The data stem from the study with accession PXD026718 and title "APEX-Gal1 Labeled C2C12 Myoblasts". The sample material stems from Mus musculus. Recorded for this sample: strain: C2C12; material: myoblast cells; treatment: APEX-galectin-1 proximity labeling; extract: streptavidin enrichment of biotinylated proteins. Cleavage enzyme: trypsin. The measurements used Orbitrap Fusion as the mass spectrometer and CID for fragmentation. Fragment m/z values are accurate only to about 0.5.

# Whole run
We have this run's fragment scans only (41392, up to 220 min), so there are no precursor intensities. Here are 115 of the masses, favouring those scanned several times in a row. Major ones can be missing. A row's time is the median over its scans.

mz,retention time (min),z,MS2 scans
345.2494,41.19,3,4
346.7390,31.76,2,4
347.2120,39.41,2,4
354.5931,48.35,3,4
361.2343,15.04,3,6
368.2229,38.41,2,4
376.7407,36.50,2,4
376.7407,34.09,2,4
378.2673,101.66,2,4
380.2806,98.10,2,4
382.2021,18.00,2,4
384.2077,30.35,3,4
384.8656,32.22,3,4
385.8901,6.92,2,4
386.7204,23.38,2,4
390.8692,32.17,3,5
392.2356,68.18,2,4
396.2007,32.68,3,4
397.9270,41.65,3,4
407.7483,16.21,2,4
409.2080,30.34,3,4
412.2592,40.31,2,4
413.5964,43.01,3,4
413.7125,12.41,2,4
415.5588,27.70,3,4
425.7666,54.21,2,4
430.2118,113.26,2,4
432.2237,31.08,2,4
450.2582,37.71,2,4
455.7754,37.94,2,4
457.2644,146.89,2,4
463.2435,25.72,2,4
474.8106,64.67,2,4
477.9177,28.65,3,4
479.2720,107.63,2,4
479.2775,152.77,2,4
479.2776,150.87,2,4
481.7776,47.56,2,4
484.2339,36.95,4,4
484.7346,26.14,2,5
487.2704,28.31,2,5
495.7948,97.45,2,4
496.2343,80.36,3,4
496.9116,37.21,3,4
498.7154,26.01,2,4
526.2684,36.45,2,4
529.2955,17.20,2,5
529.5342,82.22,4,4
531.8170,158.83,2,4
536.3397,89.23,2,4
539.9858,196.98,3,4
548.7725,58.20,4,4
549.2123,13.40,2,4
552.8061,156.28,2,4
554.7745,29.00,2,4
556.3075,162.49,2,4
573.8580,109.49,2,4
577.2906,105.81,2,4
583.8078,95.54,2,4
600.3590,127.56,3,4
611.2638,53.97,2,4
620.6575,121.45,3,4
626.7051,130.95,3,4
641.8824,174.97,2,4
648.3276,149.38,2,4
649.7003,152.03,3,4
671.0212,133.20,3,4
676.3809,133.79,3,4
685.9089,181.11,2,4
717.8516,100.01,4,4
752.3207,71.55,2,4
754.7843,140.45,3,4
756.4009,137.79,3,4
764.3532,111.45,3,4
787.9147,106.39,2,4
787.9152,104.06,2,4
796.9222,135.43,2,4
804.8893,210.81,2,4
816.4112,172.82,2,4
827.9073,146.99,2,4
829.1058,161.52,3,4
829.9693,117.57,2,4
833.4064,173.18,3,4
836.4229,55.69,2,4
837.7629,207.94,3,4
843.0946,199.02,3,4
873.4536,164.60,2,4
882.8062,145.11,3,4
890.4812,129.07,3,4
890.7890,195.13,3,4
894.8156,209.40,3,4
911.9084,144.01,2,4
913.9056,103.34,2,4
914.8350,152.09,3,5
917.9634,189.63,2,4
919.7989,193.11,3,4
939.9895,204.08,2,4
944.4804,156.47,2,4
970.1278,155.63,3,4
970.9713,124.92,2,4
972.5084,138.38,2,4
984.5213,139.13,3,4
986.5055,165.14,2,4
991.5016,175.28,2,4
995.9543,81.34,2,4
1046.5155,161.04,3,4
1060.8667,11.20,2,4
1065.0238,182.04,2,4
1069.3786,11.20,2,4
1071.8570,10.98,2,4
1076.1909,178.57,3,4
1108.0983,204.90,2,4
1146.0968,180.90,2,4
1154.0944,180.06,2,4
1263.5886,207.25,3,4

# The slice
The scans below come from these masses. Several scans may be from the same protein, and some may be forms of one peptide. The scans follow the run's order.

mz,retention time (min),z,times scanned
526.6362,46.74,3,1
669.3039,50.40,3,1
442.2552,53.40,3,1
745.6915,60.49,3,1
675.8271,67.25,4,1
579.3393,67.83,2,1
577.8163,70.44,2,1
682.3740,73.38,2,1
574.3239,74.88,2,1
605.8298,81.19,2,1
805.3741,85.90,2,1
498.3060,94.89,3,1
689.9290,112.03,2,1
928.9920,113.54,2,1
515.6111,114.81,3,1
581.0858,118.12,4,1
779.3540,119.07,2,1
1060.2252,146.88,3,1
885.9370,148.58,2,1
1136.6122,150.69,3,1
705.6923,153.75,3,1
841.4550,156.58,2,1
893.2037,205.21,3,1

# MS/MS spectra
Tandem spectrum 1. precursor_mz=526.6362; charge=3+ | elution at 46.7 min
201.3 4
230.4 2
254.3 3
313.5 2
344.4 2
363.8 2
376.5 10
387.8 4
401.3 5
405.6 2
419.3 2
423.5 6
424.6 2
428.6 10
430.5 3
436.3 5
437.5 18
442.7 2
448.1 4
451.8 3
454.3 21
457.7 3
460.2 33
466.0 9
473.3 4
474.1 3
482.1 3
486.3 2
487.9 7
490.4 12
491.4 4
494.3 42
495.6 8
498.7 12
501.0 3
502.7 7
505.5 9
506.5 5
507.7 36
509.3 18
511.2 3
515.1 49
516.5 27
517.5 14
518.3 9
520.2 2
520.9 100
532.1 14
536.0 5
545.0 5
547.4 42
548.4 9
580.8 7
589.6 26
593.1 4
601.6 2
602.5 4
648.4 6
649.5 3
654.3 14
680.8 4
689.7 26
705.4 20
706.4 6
Marked peaks: {"201.3": "b2", "376.5": "y1", "401.3": "b4", "428.6": "b6-H2O²⁺", "437.5": "b6²⁺", "460.2": "y9³⁺", "466.0": "b7²⁺", "490.4": "y2", "491.4": "y2 M+1", "516.5": "b8²⁺ or b5", "520.9": "prec-H2O³⁺", "532.1": "y6²⁺", "547.4": "y3", "548.4": "y3 M+1", "589.6": "y7²⁺", "648.4": "y4", "649.5": "y4 M+1", "654.3": "y8²⁺", "689.7": "y9²⁺", "705.4": "y5", "706.4": "y5 M+1"}
Shortlist:
  VTAEDK(tmt)GTGNK(tmt), 99%

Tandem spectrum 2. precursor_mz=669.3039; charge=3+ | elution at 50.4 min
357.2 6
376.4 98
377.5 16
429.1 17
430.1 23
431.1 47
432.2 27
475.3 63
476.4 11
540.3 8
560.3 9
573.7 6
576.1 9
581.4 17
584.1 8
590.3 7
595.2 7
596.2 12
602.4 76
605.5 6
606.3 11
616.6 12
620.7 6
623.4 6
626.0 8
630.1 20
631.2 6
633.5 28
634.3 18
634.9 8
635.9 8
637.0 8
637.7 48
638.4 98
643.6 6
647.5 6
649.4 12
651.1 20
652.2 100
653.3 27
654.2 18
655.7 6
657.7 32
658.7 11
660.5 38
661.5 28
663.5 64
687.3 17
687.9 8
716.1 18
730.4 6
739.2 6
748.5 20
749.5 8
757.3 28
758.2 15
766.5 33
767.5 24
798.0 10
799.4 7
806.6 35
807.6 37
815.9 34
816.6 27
Marked peaks: {"376.4": "y1", "377.5": "y1 M+1", "475.3": "y2", "476.4": "y2 M+1", "540.3": "y8²⁺", "584.1": "y9²⁺", "623.4": "b6", "630.1": "b12²⁺", "633.5": "y4", "663.5": "prec-H2O³⁺", "687.3": "b13²⁺", "716.1": "b14²⁺", "730.4": "y5-H2O", "748.5": "y5", "749.5": "y5 M+1", "766.5": "b15²⁺", "799.4": "y13²⁺", "815.9": "b16²⁺"}
Shortlist:
  SPHSDVGC(cam)SSDEDGTVK(tmt), 99%

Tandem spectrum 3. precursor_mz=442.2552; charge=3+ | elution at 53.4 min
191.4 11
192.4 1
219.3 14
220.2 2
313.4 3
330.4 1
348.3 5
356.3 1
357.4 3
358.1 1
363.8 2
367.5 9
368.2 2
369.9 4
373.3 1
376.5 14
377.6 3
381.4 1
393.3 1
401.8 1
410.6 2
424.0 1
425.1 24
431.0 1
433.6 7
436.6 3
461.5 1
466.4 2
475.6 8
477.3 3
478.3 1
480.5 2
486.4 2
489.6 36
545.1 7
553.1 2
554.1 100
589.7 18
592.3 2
Marked peaks: {"191.4": "a2", "219.3": "b2", "348.3": "b3", "367.5": "y2²⁺", "376.5": "y1", "377.6": "y1 M+1", "425.1": "y3²⁺", "466.4": "b6-H2O²⁺", "475.6": "b6²⁺", "477.3": "b4", "478.3": "b4 M+1", "489.6": "y4²⁺", "545.1": "y5-H2O²⁺", "554.1": "y5²⁺", "589.7": "y6²⁺"}
Shortlist:
  FAEEDK(tmt)K(tmt), 99%

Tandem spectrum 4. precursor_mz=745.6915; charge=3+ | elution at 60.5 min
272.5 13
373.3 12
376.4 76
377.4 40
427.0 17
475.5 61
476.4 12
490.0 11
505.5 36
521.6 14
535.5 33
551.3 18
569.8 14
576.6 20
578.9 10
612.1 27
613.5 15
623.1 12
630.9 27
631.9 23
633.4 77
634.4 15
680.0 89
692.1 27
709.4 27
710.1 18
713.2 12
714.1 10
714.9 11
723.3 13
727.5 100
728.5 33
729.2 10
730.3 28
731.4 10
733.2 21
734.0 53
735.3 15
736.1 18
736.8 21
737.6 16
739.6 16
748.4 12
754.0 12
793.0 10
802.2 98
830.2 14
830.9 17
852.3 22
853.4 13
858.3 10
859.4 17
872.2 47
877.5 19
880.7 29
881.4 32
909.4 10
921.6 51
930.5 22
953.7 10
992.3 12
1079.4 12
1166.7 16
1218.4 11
Against scan 2, the neutral mass is about 229.16 Da heavier. Recurring here: that scan's y1, y2, y4 and y5. Moved by the same mass, divided by the ion's charge: that scan's b13²⁺ to 802.2, b14²⁺ to 830.2, b16²⁺ to 930.5.
Marked peaks: {"376.4": "y1", "427.0": "b6²⁺", "475.5": "y2", "476.4": "y2 M+1", "535.5": "b8²⁺", "551.3": "b3", "576.6": "y3", "578.9": "b9²⁺", "613.5": "b10-H2O²⁺", "633.4": "y4", "634.4": "y4 M+1", "680.0": "b11²⁺", "735.3": "b5-H2O or b12-H2O²⁺", "748.4": "y5", "793.0": "b13-H2O²⁺", "802.2": "b13²⁺", "830.2": "b14²⁺", "859.4": "y6-H2O", "872.2": "b15-H2O²⁺", "877.5": "y6", "909.4": "b7", "921.6": "b16-H2O²⁺", "930.5": "b16²⁺", "1166.7": "y9"}
Shortlist:
  (tmt)-SPHSDVGC(cam)SSDEDGTVK(tmt), 99%

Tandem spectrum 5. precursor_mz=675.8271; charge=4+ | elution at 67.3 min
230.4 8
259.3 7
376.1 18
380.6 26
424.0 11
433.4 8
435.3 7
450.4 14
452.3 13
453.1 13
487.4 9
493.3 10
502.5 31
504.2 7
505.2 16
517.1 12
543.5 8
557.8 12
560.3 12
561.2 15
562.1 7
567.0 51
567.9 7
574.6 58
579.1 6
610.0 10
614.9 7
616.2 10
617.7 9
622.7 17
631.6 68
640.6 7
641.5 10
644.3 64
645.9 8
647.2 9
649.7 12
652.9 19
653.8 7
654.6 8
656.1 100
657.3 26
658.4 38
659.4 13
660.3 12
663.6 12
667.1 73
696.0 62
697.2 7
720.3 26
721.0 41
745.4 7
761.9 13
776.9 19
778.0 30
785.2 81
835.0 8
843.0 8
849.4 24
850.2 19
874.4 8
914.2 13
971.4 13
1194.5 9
Marked peaks: {"380.6": "y4²⁺", "424.0": "y5²⁺", "452.3": "y6²⁺", "487.4": "b2", "502.5": "b6²⁺", "517.1": "y7²⁺", "567.0": "b7²⁺ or y12³⁺", "574.6": "y8²⁺", "610.0": "y13³⁺", "616.2": "b3", "631.6": "b8²⁺", "652.9": "y14³⁺", "656.1": "y9²⁺", "696.0": "b9²⁺", "720.3": "y10²⁺", "745.4": "b4", "785.2": "y11²⁺", "835.0": "b11²⁺", "843.0": "b17³⁺", "849.4": "y12²⁺", "874.4": "b5", "914.2": "y13²⁺", "971.4": "b14²⁺"}
Shortlist:
  K(tmt)EEEEEEEEYDEGSNLK(tmt)R, 98%

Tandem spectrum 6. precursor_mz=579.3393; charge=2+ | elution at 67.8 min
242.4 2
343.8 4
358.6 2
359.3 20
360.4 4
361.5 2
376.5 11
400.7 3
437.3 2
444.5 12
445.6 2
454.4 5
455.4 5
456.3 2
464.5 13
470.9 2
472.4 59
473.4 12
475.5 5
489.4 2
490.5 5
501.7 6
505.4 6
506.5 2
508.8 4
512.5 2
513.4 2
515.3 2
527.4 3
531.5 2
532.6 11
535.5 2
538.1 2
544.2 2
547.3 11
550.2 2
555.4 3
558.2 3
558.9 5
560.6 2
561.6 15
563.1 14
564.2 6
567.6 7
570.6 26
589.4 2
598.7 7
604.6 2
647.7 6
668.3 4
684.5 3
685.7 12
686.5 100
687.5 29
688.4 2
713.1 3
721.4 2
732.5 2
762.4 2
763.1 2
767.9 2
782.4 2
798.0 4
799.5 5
Marked peaks: {"359.3": "b3", "360.4": "b3 M+1", "376.5": "y1", "454.4": "b4-H2O", "455.4": "b4-NH3", "456.3": "b4-NH3 M+1", "464.5": "y6²⁺", "472.4": "b4", "490.5": "y2", "570.6": "prec-H2O²⁺", "686.5": "y4", "687.5": "y4 M+1"}
Shortlist:
  TEQIPVNK(tmt), 99%

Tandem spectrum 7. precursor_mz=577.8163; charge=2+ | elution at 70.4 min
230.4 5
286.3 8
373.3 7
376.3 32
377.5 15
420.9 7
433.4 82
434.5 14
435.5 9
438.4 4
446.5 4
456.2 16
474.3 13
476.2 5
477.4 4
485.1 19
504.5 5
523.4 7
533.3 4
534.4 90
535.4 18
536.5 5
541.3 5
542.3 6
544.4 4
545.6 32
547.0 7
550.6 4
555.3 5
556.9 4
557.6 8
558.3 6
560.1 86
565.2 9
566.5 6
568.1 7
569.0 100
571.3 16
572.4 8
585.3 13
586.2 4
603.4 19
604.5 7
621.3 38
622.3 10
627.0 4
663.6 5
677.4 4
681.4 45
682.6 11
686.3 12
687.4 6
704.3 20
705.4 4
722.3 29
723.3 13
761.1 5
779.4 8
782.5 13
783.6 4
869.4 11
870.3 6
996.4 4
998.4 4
Marked peaks: {"286.3": "b3", "373.3": "b4", "376.3": "y1", "433.4": "y2", "434.5": "y2 M+1", "456.2": "b5-H2O", "474.3": "b5", "485.1": "y7²⁺", "534.4": "y3", "535.4": "y3 M+1", "569.0": "prec-H2O²⁺", "603.4": "b6-H2O", "604.5": "b6-H2O M+1", "621.3": "b6", "622.3": "b6 M+1", "681.4": "y4", "682.6": "y4 M+1", "704.3": "b7-H2O", "705.4": "b7-H2O M+1", "722.3": "b7", "723.3": "b7 M+1", "779.4": "b8", "782.5": "y5", "783.6": "y5 M+1", "869.4": "y6", "870.3": "y6 M+1"}
Shortlist:
  GEVSTFTGK(tmt), 99%

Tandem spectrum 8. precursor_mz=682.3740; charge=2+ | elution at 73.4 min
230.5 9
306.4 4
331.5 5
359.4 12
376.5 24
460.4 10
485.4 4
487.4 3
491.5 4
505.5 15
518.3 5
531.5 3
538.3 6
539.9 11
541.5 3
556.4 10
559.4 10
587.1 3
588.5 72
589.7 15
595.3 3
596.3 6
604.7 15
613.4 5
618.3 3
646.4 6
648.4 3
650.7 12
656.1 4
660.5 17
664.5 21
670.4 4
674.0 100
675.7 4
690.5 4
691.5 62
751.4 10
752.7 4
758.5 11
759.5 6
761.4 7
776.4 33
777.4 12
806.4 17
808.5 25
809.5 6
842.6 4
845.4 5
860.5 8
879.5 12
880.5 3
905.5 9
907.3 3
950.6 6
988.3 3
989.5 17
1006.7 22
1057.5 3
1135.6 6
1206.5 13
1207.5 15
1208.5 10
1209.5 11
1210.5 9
Marked peaks: {"359.4": "y1-NH3", "485.4": "b5", "538.3": "b6-H2O", "539.9": "y8²⁺", "556.4": "b6", "588.5": "y3", "589.7": "y3 M+1", "595.3": "b7-H2O", "613.4": "b7", "751.4": "y4", "758.5": "b8-H2O", "776.4": "b8", "777.4": "b8 M+1", "808.5": "y5", "809.5": "y5 M+1", "879.5": "y6", "880.5": "y6 M+1", "950.6": "y7"}
Shortlist:
  TAIQAAGYPDK(tmt), 99%

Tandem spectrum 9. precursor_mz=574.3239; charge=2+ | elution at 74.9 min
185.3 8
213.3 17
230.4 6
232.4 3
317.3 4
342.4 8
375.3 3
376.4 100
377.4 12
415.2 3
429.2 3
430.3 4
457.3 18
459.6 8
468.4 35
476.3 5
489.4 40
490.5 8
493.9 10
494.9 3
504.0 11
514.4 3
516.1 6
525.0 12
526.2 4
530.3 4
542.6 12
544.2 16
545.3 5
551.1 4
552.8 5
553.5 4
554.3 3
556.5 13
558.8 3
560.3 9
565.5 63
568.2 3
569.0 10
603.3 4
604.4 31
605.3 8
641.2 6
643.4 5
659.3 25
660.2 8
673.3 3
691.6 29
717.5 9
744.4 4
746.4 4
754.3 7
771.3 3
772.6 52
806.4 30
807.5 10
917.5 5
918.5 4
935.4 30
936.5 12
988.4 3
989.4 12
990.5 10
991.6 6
Marked peaks: {"185.3": "a2", "213.3": "b2", "342.4": "b3", "376.4": "y1", "377.4": "y1 M+1", "457.3": "b4", "468.4": "y6²⁺", "489.4": "y2", "490.5": "y2 M+1", "525.0": "y7²⁺", "544.2": "b5", "545.3": "b5 M+1", "565.5": "prec-H2O²⁺", "604.4": "y3", "605.3": "y3 M+1", "641.2": "b6-H2O", "659.3": "b6", "660.2": "b6 M+1", "691.6": "y4", "744.4": "a7", "754.3": "b7-H2O", "772.6": "b7", "806.4": "y5", "807.5": "y5 M+1", "917.5": "y6-H2O", "935.4": "y6", "936.5": "y6 M+1"}
Shortlist:
  VLEDSDLK(tmt), 99%

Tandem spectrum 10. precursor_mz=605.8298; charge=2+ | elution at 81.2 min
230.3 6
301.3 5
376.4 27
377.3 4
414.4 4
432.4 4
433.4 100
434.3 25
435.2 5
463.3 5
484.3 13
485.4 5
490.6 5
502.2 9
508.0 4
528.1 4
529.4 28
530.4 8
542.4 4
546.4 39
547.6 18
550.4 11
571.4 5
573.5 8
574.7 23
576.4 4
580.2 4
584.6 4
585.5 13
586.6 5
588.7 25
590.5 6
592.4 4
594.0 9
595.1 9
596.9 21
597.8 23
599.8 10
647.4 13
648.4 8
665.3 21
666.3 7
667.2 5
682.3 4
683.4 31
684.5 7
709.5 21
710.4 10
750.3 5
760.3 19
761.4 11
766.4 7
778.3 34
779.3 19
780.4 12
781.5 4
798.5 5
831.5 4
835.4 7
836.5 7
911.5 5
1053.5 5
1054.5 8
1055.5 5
Marked peaks: {"376.4": "y1", "377.3": "y1 M+1", "433.4": "y2", "434.3": "y2 M+1", "484.3": "b5-H2O", "485.4": "b5-H2O M+1", "502.2": "b5", "529.4": "y3-NH3", "530.4": "y3-NH3 M+1", "546.4": "y3", "547.6": "y3 M+1", "596.9": "prec-H2O²⁺", "647.4": "b6-H2O", "665.3": "b6", "666.3": "b6 M+1", "709.5": "y4", "710.4": "y4 M+1", "760.3": "b7-H2O", "761.4": "b7-H2O M+1", "778.3": "b7", "779.3": "b7 M+1", "835.4": "b8"}
Shortlist:
  ETAEAYLGK(tmt), 99%

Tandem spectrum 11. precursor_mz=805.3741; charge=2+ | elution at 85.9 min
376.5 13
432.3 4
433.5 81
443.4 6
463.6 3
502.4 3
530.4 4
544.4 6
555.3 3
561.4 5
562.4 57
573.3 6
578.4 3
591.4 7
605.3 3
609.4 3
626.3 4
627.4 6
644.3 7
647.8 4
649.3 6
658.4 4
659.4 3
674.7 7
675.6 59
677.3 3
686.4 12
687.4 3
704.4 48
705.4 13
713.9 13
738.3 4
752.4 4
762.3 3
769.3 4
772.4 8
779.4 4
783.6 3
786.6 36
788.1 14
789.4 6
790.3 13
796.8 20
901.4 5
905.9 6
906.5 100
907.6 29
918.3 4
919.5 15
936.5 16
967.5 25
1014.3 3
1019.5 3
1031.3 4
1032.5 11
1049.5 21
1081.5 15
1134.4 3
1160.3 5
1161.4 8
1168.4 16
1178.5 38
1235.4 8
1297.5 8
Marked peaks: {"376.5": "y1", "463.6": "y2", "561.4": "y3-NH3", "573.3": "b5-H2O", "578.4": "y3", "591.4": "b5", "686.4": "b6-H2O", "687.4": "b6-H2O M+1", "704.4": "b6", "705.4": "b6 M+1", "738.3": "y4", "906.5": "y6", "907.6": "y6 M+1", "1019.5": "y7", "1032.5": "b9"}
Shortlist:
  SDLC(cam)DIPAC(cam)DSK(tmt), 99%

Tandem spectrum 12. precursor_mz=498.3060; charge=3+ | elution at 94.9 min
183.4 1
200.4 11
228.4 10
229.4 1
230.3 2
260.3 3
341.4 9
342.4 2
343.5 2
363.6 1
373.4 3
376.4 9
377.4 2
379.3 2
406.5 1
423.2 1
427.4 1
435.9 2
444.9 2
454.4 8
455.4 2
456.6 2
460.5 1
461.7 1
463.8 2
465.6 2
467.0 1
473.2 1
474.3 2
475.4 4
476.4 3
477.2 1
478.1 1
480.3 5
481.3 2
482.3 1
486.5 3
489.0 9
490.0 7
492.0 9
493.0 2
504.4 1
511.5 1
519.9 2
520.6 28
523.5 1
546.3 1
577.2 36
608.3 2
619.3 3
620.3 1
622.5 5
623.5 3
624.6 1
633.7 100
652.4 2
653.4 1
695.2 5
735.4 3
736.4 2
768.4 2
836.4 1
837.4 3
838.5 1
Marked peaks: {"200.4": "a2", "228.4": "b2", "341.4": "b3 or y7-H2O³⁺", "376.4": "y1", "377.4": "y1 M+1", "454.4": "b4", "455.4": "b4 M+1", "475.4": "y2", "492.0": "y6²⁺", "520.6": "y7²⁺", "577.2": "y8²⁺", "622.5": "b6-H2O", "623.5": "b6-H2O M+1", "633.7": "y9²⁺"}
Shortlist:
  NILIGEQLHVK(tmt), 99%

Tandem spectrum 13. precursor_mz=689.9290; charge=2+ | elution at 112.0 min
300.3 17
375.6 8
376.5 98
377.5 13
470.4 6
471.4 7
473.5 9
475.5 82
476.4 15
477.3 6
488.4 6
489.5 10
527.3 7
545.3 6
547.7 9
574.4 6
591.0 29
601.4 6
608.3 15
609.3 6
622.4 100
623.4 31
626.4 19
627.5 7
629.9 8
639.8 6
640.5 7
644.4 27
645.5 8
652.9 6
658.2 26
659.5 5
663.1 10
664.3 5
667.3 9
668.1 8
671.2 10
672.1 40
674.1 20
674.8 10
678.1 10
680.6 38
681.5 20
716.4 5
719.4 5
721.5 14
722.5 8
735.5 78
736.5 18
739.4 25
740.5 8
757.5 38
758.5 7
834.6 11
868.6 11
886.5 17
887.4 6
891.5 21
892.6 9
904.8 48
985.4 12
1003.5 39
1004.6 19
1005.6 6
Marked peaks: {"376.5": "y1", "377.5": "y1 M+1", "470.4": "b5-H2O", "475.5": "y2", "476.4": "y2 M+1", "488.4": "b5", "527.3": "b6-H2O", "545.3": "b6", "547.7": "y8²⁺", "591.0": "y9²⁺", "622.4": "y3", "623.4": "y3 M+1", "626.4": "b7-H2O", "627.5": "b7-H2O M+1", "640.5": "y10²⁺", "644.4": "b7", "645.5": "b7 M+1", "680.6": "prec-H2O²⁺", "735.5": "y4", "736.5": "y4 M+1", "739.4": "b8-H2O", "740.5": "b8-H2O M+1", "757.5": "b8", "758.5": "b8 M+1", "834.6": "y5", "886.5": "b9-H2O", "887.4": "b9-H2O M+1", "891.5": "y6", "892.6": "y6 M+1", "1003.5": "b10", "1004.6": "b10 M+1"}
Shortlist:
  VVSTTGVLFVK(tmt), 99%

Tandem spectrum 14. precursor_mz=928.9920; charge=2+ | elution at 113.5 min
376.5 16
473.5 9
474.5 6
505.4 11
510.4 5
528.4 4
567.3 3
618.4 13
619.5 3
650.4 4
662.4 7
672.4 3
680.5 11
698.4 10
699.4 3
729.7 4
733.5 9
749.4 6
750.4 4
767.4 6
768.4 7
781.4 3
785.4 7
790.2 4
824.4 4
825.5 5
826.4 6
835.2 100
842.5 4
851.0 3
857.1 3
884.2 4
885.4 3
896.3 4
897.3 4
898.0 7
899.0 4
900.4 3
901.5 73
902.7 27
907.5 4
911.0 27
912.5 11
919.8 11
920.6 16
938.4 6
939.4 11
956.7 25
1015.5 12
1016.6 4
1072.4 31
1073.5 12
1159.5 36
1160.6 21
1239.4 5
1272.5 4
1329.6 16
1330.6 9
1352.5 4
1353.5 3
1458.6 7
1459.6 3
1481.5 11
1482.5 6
Marked peaks: {"376.5": "y1", "505.4": "y2", "510.4": "b5-H2O", "528.4": "b5", "567.3": "b6-H2O", "618.4": "y3", "619.5": "y3 M+1", "680.5": "b7-H2O", "698.4": "b7", "699.4": "b7 M+1", "733.5": "y4", "767.4": "b8-H2O", "785.4": "b8", "824.4": "b9-H2O", "835.2": "y14²⁺", "842.5": "b9", "901.5": "y6", "902.7": "y6 M+1", "919.8": "prec-H2O²⁺", "938.4": "b10-H2O", "939.4": "b10-NH3", "1015.5": "y7", "1016.6": "y7 M+1", "1072.4": "y8", "1073.5": "y8 M+1", "1159.5": "y9", "1160.6": "y9 M+1", "1239.4": "b13", "1329.6": "y11", "1330.6": "y11 M+1", "1352.5": "b14", "1353.5": "b14 M+1", "1481.5": "b15", "1482.5": "b15 M+1"}
Shortlist:
  TSPIEGLSGNPADLEK(tmt), 99%

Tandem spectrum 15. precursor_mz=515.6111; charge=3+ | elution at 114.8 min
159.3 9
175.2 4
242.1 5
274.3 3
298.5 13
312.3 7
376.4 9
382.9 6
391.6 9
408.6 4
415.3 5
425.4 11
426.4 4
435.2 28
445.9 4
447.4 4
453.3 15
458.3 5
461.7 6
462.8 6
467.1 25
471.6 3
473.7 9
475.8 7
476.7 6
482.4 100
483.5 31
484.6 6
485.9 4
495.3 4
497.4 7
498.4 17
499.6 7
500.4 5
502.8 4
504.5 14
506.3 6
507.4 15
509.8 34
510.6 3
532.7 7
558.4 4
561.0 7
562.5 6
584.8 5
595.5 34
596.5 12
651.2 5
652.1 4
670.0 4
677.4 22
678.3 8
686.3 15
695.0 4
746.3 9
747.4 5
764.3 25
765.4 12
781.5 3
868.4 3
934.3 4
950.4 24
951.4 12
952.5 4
Marked peaks: {"159.3": "Imm-W", "175.2": "y1", "298.5": "y5²⁺", "312.3": "y2", "391.6": "y6²⁺", "415.3": "b2", "425.4": "y3", "426.4": "y3 M+1", "435.2": "y7²⁺", "475.8": "b6²⁺", "482.4": "y4", "483.5": "y4 M+1", "509.8": "prec-H2O³⁺", "561.0": "b8²⁺", "562.5": "b3", "595.5": "y5", "596.5": "y5 M+1", "677.4": "b4", "678.3": "b4 M+1", "686.3": "b10²⁺", "746.3": "b5-H2O", "764.3": "b5", "765.4": "b5 M+1", "781.5": "y6", "868.4": "y7", "950.4": "b6", "951.4": "b6 M+1"}
Shortlist:
  (tmt)-ANFDSWIGLHR, 99%

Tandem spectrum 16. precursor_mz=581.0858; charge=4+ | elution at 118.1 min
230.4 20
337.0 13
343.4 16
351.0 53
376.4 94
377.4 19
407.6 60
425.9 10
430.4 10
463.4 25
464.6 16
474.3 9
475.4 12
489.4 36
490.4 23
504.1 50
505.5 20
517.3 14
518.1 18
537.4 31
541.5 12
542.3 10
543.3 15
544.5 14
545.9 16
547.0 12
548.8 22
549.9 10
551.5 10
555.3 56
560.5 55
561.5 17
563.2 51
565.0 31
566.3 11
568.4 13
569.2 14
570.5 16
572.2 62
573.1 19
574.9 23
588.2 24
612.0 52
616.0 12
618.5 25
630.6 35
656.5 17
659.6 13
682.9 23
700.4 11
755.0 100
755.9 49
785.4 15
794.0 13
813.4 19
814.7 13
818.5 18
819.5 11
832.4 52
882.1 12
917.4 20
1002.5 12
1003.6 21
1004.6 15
Marked peaks: {"351.0": "b4²⁺", "376.4": "y1", "377.4": "y1 M+1", "407.6": "b5²⁺", "489.4": "y2", "537.4": "b3", "555.3": "y8²⁺ or b13³⁺", "560.5": "y3", "561.5": "y3 M+1", "612.0": "b15³⁺", "659.6": "y4", "700.4": "b4", "755.0": "y12²⁺", "813.4": "b5", "832.4": "b13²⁺", "917.4": "b15²⁺"}
Shortlist:
  (tmt)-GHLYLPGMDHAQLVAIK(tmt), 99%

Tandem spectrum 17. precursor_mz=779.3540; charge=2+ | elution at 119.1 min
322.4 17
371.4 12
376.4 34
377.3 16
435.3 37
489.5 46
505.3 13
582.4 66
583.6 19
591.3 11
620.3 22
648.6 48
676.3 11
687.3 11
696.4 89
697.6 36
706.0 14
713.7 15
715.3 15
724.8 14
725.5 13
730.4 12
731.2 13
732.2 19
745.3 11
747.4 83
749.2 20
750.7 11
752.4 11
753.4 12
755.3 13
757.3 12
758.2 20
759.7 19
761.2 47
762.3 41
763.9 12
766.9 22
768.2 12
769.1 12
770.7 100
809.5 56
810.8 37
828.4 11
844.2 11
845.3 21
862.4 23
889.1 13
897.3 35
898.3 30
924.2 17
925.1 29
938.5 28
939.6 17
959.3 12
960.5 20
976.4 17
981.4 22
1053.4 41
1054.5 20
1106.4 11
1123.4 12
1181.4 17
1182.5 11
Marked peaks: {"435.3": "y3", "505.3": "b4", "582.4": "y4", "583.6": "y4 M+1", "591.3": "y9²⁺", "620.3": "b5", "648.6": "y10²⁺", "696.4": "y5", "706.0": "y11²⁺", "731.2": "b6-H2O", "732.2": "b6-NH3", "770.7": "prec-H2O²⁺", "809.5": "y6", "845.3": "b7-NH3", "862.4": "b7", "938.5": "y7", "939.6": "y7 M+1", "976.4": "b8", "1053.4": "y8", "1054.5": "y8 M+1"}
Shortlist:
  FDNQDELNFLM(ox)R, 99%

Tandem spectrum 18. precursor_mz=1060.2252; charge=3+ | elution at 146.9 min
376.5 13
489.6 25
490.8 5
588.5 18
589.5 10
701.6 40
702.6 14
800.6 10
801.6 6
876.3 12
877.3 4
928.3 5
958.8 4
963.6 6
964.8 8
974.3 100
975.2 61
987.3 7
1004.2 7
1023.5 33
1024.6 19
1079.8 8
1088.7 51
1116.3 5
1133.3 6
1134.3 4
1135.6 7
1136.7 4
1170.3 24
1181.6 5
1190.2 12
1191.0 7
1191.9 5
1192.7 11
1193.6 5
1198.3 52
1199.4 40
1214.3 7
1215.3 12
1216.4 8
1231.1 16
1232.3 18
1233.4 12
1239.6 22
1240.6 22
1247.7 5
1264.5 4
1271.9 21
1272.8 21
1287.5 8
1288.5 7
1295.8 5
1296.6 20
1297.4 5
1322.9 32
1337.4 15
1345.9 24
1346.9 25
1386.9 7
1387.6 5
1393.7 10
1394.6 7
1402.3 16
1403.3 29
Marked peaks: {"376.5": "y1", "489.6": "y2", "588.5": "y3", "701.6": "y4", "702.6": "y4 M+1", "800.6": "y5", "801.6": "y5 M+1", "876.3": "y11²⁺", "963.6": "y6", "974.3": "y13²⁺", "1023.5": "y14²⁺", "1135.6": "y8", "1136.7": "y8 M+1", "1190.2": "b18²⁺", "1198.3": "y17²⁺", "1239.6": "b19²⁺", "1247.7": "y9-NH3", "1271.9": "y18²⁺", "1287.5": "b20-H2O²⁺ or b20-NH3²⁺", "1296.6": "b20²⁺", "1345.9": "b21²⁺", "1386.9": "y20²⁺", "1402.3": "b22²⁺"}
Shortlist:
  YNEETFGYEVPVK(tmt)EEGDYVLVLK(tmt), 99%

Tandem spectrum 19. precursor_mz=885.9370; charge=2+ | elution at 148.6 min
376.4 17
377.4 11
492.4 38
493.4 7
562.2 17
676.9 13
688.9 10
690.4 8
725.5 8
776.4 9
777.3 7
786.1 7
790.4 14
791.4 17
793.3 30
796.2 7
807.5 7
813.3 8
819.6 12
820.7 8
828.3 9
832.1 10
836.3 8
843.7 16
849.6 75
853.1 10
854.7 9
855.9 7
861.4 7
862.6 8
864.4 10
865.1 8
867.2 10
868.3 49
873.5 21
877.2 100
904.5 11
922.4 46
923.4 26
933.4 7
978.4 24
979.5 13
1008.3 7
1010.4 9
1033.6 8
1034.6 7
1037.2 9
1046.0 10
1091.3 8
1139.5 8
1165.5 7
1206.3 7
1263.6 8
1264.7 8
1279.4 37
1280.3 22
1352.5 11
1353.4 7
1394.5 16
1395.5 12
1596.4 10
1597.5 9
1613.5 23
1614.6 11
Marked peaks: {"492.4": "b2", "493.4": "b2 M+1", "688.9": "y11-H2O²⁺", "793.3": "y6", "832.1": "b5-NH3", "849.6": "b5", "877.2": "prec-H2O²⁺", "922.4": "y7", "923.4": "y7 M+1", "978.4": "b6", "979.5": "b6 M+1", "1037.2": "y8", "1091.3": "b7", "1165.5": "y9", "1279.4": "y10", "1280.3": "y10 M+1", "1352.5": "b9", "1353.4": "b9 M+1", "1394.5": "y11", "1395.5": "y11 M+1"}
Shortlist:
  (tmt)-FDNQDELNFLMR, 99%

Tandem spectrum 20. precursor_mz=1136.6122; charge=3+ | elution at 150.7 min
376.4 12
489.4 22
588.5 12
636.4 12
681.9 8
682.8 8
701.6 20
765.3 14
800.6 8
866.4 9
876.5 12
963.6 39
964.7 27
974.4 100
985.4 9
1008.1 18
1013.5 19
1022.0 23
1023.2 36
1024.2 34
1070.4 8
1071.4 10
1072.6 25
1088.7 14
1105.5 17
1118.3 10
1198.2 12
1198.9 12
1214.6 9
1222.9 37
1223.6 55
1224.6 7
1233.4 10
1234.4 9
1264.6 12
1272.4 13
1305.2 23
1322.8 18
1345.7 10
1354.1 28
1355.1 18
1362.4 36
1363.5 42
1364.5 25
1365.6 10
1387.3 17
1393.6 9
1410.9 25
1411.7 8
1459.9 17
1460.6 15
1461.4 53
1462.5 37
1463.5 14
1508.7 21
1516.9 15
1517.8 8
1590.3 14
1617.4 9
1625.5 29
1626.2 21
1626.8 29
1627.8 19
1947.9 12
Compared with scan 18, this peptide measures about 229.16 Da heavier. Recurring here: scan 18's y2, y3, y4, y5, y6, y13²⁺, y14²⁺ and y17²⁺. Shifted by that mass, divided by the ion's charge: scan 18's b19²⁺ to 1354.1, b20²⁺ to 1410.9, b21²⁺ to 1460.6, b22²⁺ to 1516.9.
Marked peaks: {"376.4": "y1", "489.4": "y2", "588.5": "y3", "636.4": "b3", "681.9": "b9²⁺", "682.8": "y14³⁺", "701.6": "y4", "765.3": "b4", "800.6": "y5", "866.4": "b5", "963.6": "y6", "964.7": "y6 M+1", "974.4": "y13²⁺", "985.4": "a6", "1008.1": "b13²⁺", "1013.5": "b6", "1023.2": "y14²⁺", "1070.4": "b7", "1072.6": "b14²⁺", "1198.2": "y17²⁺", "1214.6": "b17-NH3²⁺ or b17-H2O²⁺", "1222.9": "b17²⁺", "1233.4": "b8", "1234.4": "b8 M+1", "1264.6": "y9", "1354.1": "b19²⁺", "1362.4": "b9", "1393.6": "y10", "1410.9": "b20²⁺", "1460.6": "b21²⁺", "1461.4": "b10", "1462.5": "b10 M+1", "1508.7": "y22²⁺", "1516.9": "b22²⁺"}
Shortlist:
  (tmt)-YNEETFGYEVPVK(tmt)EEGDYVLVLK(tmt), 99%

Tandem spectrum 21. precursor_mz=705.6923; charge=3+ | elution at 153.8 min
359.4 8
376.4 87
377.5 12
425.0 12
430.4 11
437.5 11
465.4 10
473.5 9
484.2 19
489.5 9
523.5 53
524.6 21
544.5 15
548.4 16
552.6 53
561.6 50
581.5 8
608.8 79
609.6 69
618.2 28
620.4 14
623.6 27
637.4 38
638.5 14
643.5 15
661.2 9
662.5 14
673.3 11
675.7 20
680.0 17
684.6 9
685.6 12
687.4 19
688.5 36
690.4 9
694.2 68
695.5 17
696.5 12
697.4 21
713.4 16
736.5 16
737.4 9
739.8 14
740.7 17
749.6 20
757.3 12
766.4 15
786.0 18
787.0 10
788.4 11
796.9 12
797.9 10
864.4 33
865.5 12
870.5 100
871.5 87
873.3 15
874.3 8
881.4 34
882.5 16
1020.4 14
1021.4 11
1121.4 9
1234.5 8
Marked peaks: {"359.4": "b1 or y1-NH3", "376.4": "y1", "377.5": "y1 M+1", "430.4": "b2", "523.5": "y2", "524.6": "y2 M+1", "548.4": "y7²⁺", "552.6": "b7-H2O²⁺", "561.6": "b7²⁺", "608.8": "b8-H2O²⁺", "618.2": "b8²⁺", "620.4": "y3-NH3", "637.4": "y3", "638.5": "y3 M+1", "675.7": "b9²⁺", "713.4": "b4", "766.4": "y4", "796.9": "b11²⁺", "870.5": "b12²⁺", "873.3": "b5", "874.3": "b5 M+1", "881.4": "y5", "882.5": "y5 M+1", "1020.4": "b6", "1021.4": "b6 M+1", "1234.5": "b8"}
Shortlist:
  (tmt)-EAPWC(cam)FTLDENFK(tmt), 99%

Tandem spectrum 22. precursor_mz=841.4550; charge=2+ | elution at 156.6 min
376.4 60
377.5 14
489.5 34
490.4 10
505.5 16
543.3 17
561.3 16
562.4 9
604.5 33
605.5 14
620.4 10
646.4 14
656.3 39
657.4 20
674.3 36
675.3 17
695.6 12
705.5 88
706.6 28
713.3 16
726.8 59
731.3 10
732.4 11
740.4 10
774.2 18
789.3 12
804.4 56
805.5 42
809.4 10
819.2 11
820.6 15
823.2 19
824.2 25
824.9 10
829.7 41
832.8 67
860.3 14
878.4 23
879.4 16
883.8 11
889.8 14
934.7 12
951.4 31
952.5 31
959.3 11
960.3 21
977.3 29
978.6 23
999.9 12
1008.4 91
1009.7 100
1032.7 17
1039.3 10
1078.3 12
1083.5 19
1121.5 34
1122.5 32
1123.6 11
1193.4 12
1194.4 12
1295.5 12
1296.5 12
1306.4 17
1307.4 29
Marked peaks: {"376.4": "y1", "377.5": "y1 M+1", "489.5": "y2", "490.4": "y2 M+1", "543.3": "b5-H2O", "561.3": "b5", "604.5": "y3", "605.5": "y3 M+1", "646.4": "y10²⁺ or a6", "656.3": "b6-H2O", "657.4": "b6-H2O M+1", "674.3": "b6", "675.3": "b6 M+1", "705.5": "y4", "706.6": "y4 M+1", "713.3": "b7-H2O", "726.8": "y11²⁺", "731.3": "b7", "804.4": "y5", "832.8": "prec-H2O²⁺", "860.3": "b8-H2O", "878.4": "b8", "879.4": "b8 M+1", "951.4": "y6", "959.3": "b9-H2O", "977.3": "b9", "1008.4": "y7", "1078.3": "b10", "1121.5": "y8", "1193.4": "b11", "1306.4": "b12"}
Shortlist:
  TEC(cam)GLLGFVTDLK(tmt), 99%

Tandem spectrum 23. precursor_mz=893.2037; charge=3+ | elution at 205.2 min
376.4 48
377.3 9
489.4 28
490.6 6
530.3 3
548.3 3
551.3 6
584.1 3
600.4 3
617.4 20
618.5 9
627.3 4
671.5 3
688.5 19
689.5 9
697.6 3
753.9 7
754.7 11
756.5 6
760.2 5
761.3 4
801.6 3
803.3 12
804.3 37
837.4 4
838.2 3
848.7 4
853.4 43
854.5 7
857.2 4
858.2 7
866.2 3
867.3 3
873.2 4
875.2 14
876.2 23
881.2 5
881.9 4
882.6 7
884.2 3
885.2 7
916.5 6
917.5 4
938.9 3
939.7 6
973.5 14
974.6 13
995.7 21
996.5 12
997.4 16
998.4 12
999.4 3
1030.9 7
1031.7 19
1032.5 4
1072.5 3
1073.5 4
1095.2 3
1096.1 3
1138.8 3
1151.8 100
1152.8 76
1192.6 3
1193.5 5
Marked peaks: {"376.4": "y1", "377.3": "y1 M+1", "489.4": "y2", "490.6": "y2 M+1", "530.3": "b3", "600.4": "y3-NH3", "617.4": "y3", "618.5": "y3 M+1", "671.5": "y4-NH3", "688.5": "y4", "689.5": "y4 M+1", "756.5": "b5", "801.6": "y5", "803.3": "b13²⁺", "853.4": "b14²⁺", "916.5": "y6", "917.5": "y6 M+1", "973.5": "y7", "995.7": "b17²⁺", "997.4": "b7", "998.4": "b7 M+1", "1095.2": "b19²⁺", "1138.8": "y19²⁺", "1151.8": "b20²⁺"}
Shortlist:
  (tmt)-N(deam)GQLIQLPVAEIVVGDIAQIK(tmt), 95%

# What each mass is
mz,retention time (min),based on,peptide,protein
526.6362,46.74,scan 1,VTAEDK(tmt)GTGNK(tmt),Hspa5
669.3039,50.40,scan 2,SPHSDVGC(cam)SSDEDGTVK(tmt),Ror1
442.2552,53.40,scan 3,FAEEDK(tmt)K(tmt),Hspa5
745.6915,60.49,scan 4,(tmt)-SPHSDVGC(cam)SSDEDGTVK(tmt),Ror1
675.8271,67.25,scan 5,K(tmt)EEEEEEEEYDEGSNLK(tmt)R,Mlec
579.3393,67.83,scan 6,TEQIPVNK(tmt),Clec2d
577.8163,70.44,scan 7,GEVSTFTGK(tmt),Mlec
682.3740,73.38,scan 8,TAIQAAGYPDK(tmt),Eno3
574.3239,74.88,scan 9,VLEDSDLK(tmt),Hspa5
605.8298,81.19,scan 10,ETAEAYLGK(tmt),Hspa5
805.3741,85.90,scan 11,SDLC(cam)DIPAC(cam)DSK(tmt),Ror1
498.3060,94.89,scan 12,NILIGEQLHVK(tmt),Ror1
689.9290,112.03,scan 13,VVSTTGVLFVK(tmt),Ror1
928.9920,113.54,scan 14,TSPIEGLSGNPADLEK(tmt),Atp2b4
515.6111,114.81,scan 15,(tmt)-ANFDSWIGLHR,Clec2d (or a close relative)
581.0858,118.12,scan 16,(tmt)-GHLYLPGMDHAQLVAIK(tmt),Ror1
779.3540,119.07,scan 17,FDNQDELNFLM(ox)R,Clec2d
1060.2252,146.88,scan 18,YNEETFGYEVPVK(tmt)EEGDYVLVLK(tmt),Mlec
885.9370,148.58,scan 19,(tmt)-FDNQDELNFLMR,Clec2d
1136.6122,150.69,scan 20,(tmt)-YNEETFGYEVPVK(tmt)EEGDYVLVLK(tmt),Mlec
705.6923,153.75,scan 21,(tmt)-EAPWC(cam)FTLDENFK(tmt),Ror1
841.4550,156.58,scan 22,TEC(cam)GLLGFVTDLK(tmt),Atp2b4
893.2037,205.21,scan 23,(tmt)-N(deam)GQLIQLPVAEIVVGDIAQIK(tmt),Atp2b4

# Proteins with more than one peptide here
- Scans 1, 3, 9 and 10: 4 peptides of Endoplasmic reticulum chaperone BiP (Hspa5, P20029). These scans cover residues 156-164, 346-353, 512-522 and 549-555 of its 655 residues.
- Scans 2, 4, 11, 12, 13, 16 and 21: 6 peptides of Inactive tyrosine-protein kinase transmembrane receptor ROR1 (Ror1, Q9Z139). These scans cover residues 139-149, 370-394, 490-506, 568-584 and 620-630 of its 937 residues.
- Scans 5, 7, 18 and 20: 3 peptides of Malectin (Mlec, Q6ZQI3). These scans cover residues 103-125, 181-189 and 229-246 of its 291 residues.
- Scans 6, 15, 17 and 19: 3 peptides of C-type lectin domain family 2 member D (Clec2d, Q91V08). These scans cover residues 68-75, 118-129 and 132-142 of its 207 residues. 1 of the peptides could also come from a close relative.
- Scans 14, 22 and 23: 3 peptides of Plasma membrane calcium-transporting ATPase 4 (Atp2b4, Q6Q477). These scans cover residues 60-75, 195-215 and 536-548 of its 1205 residues.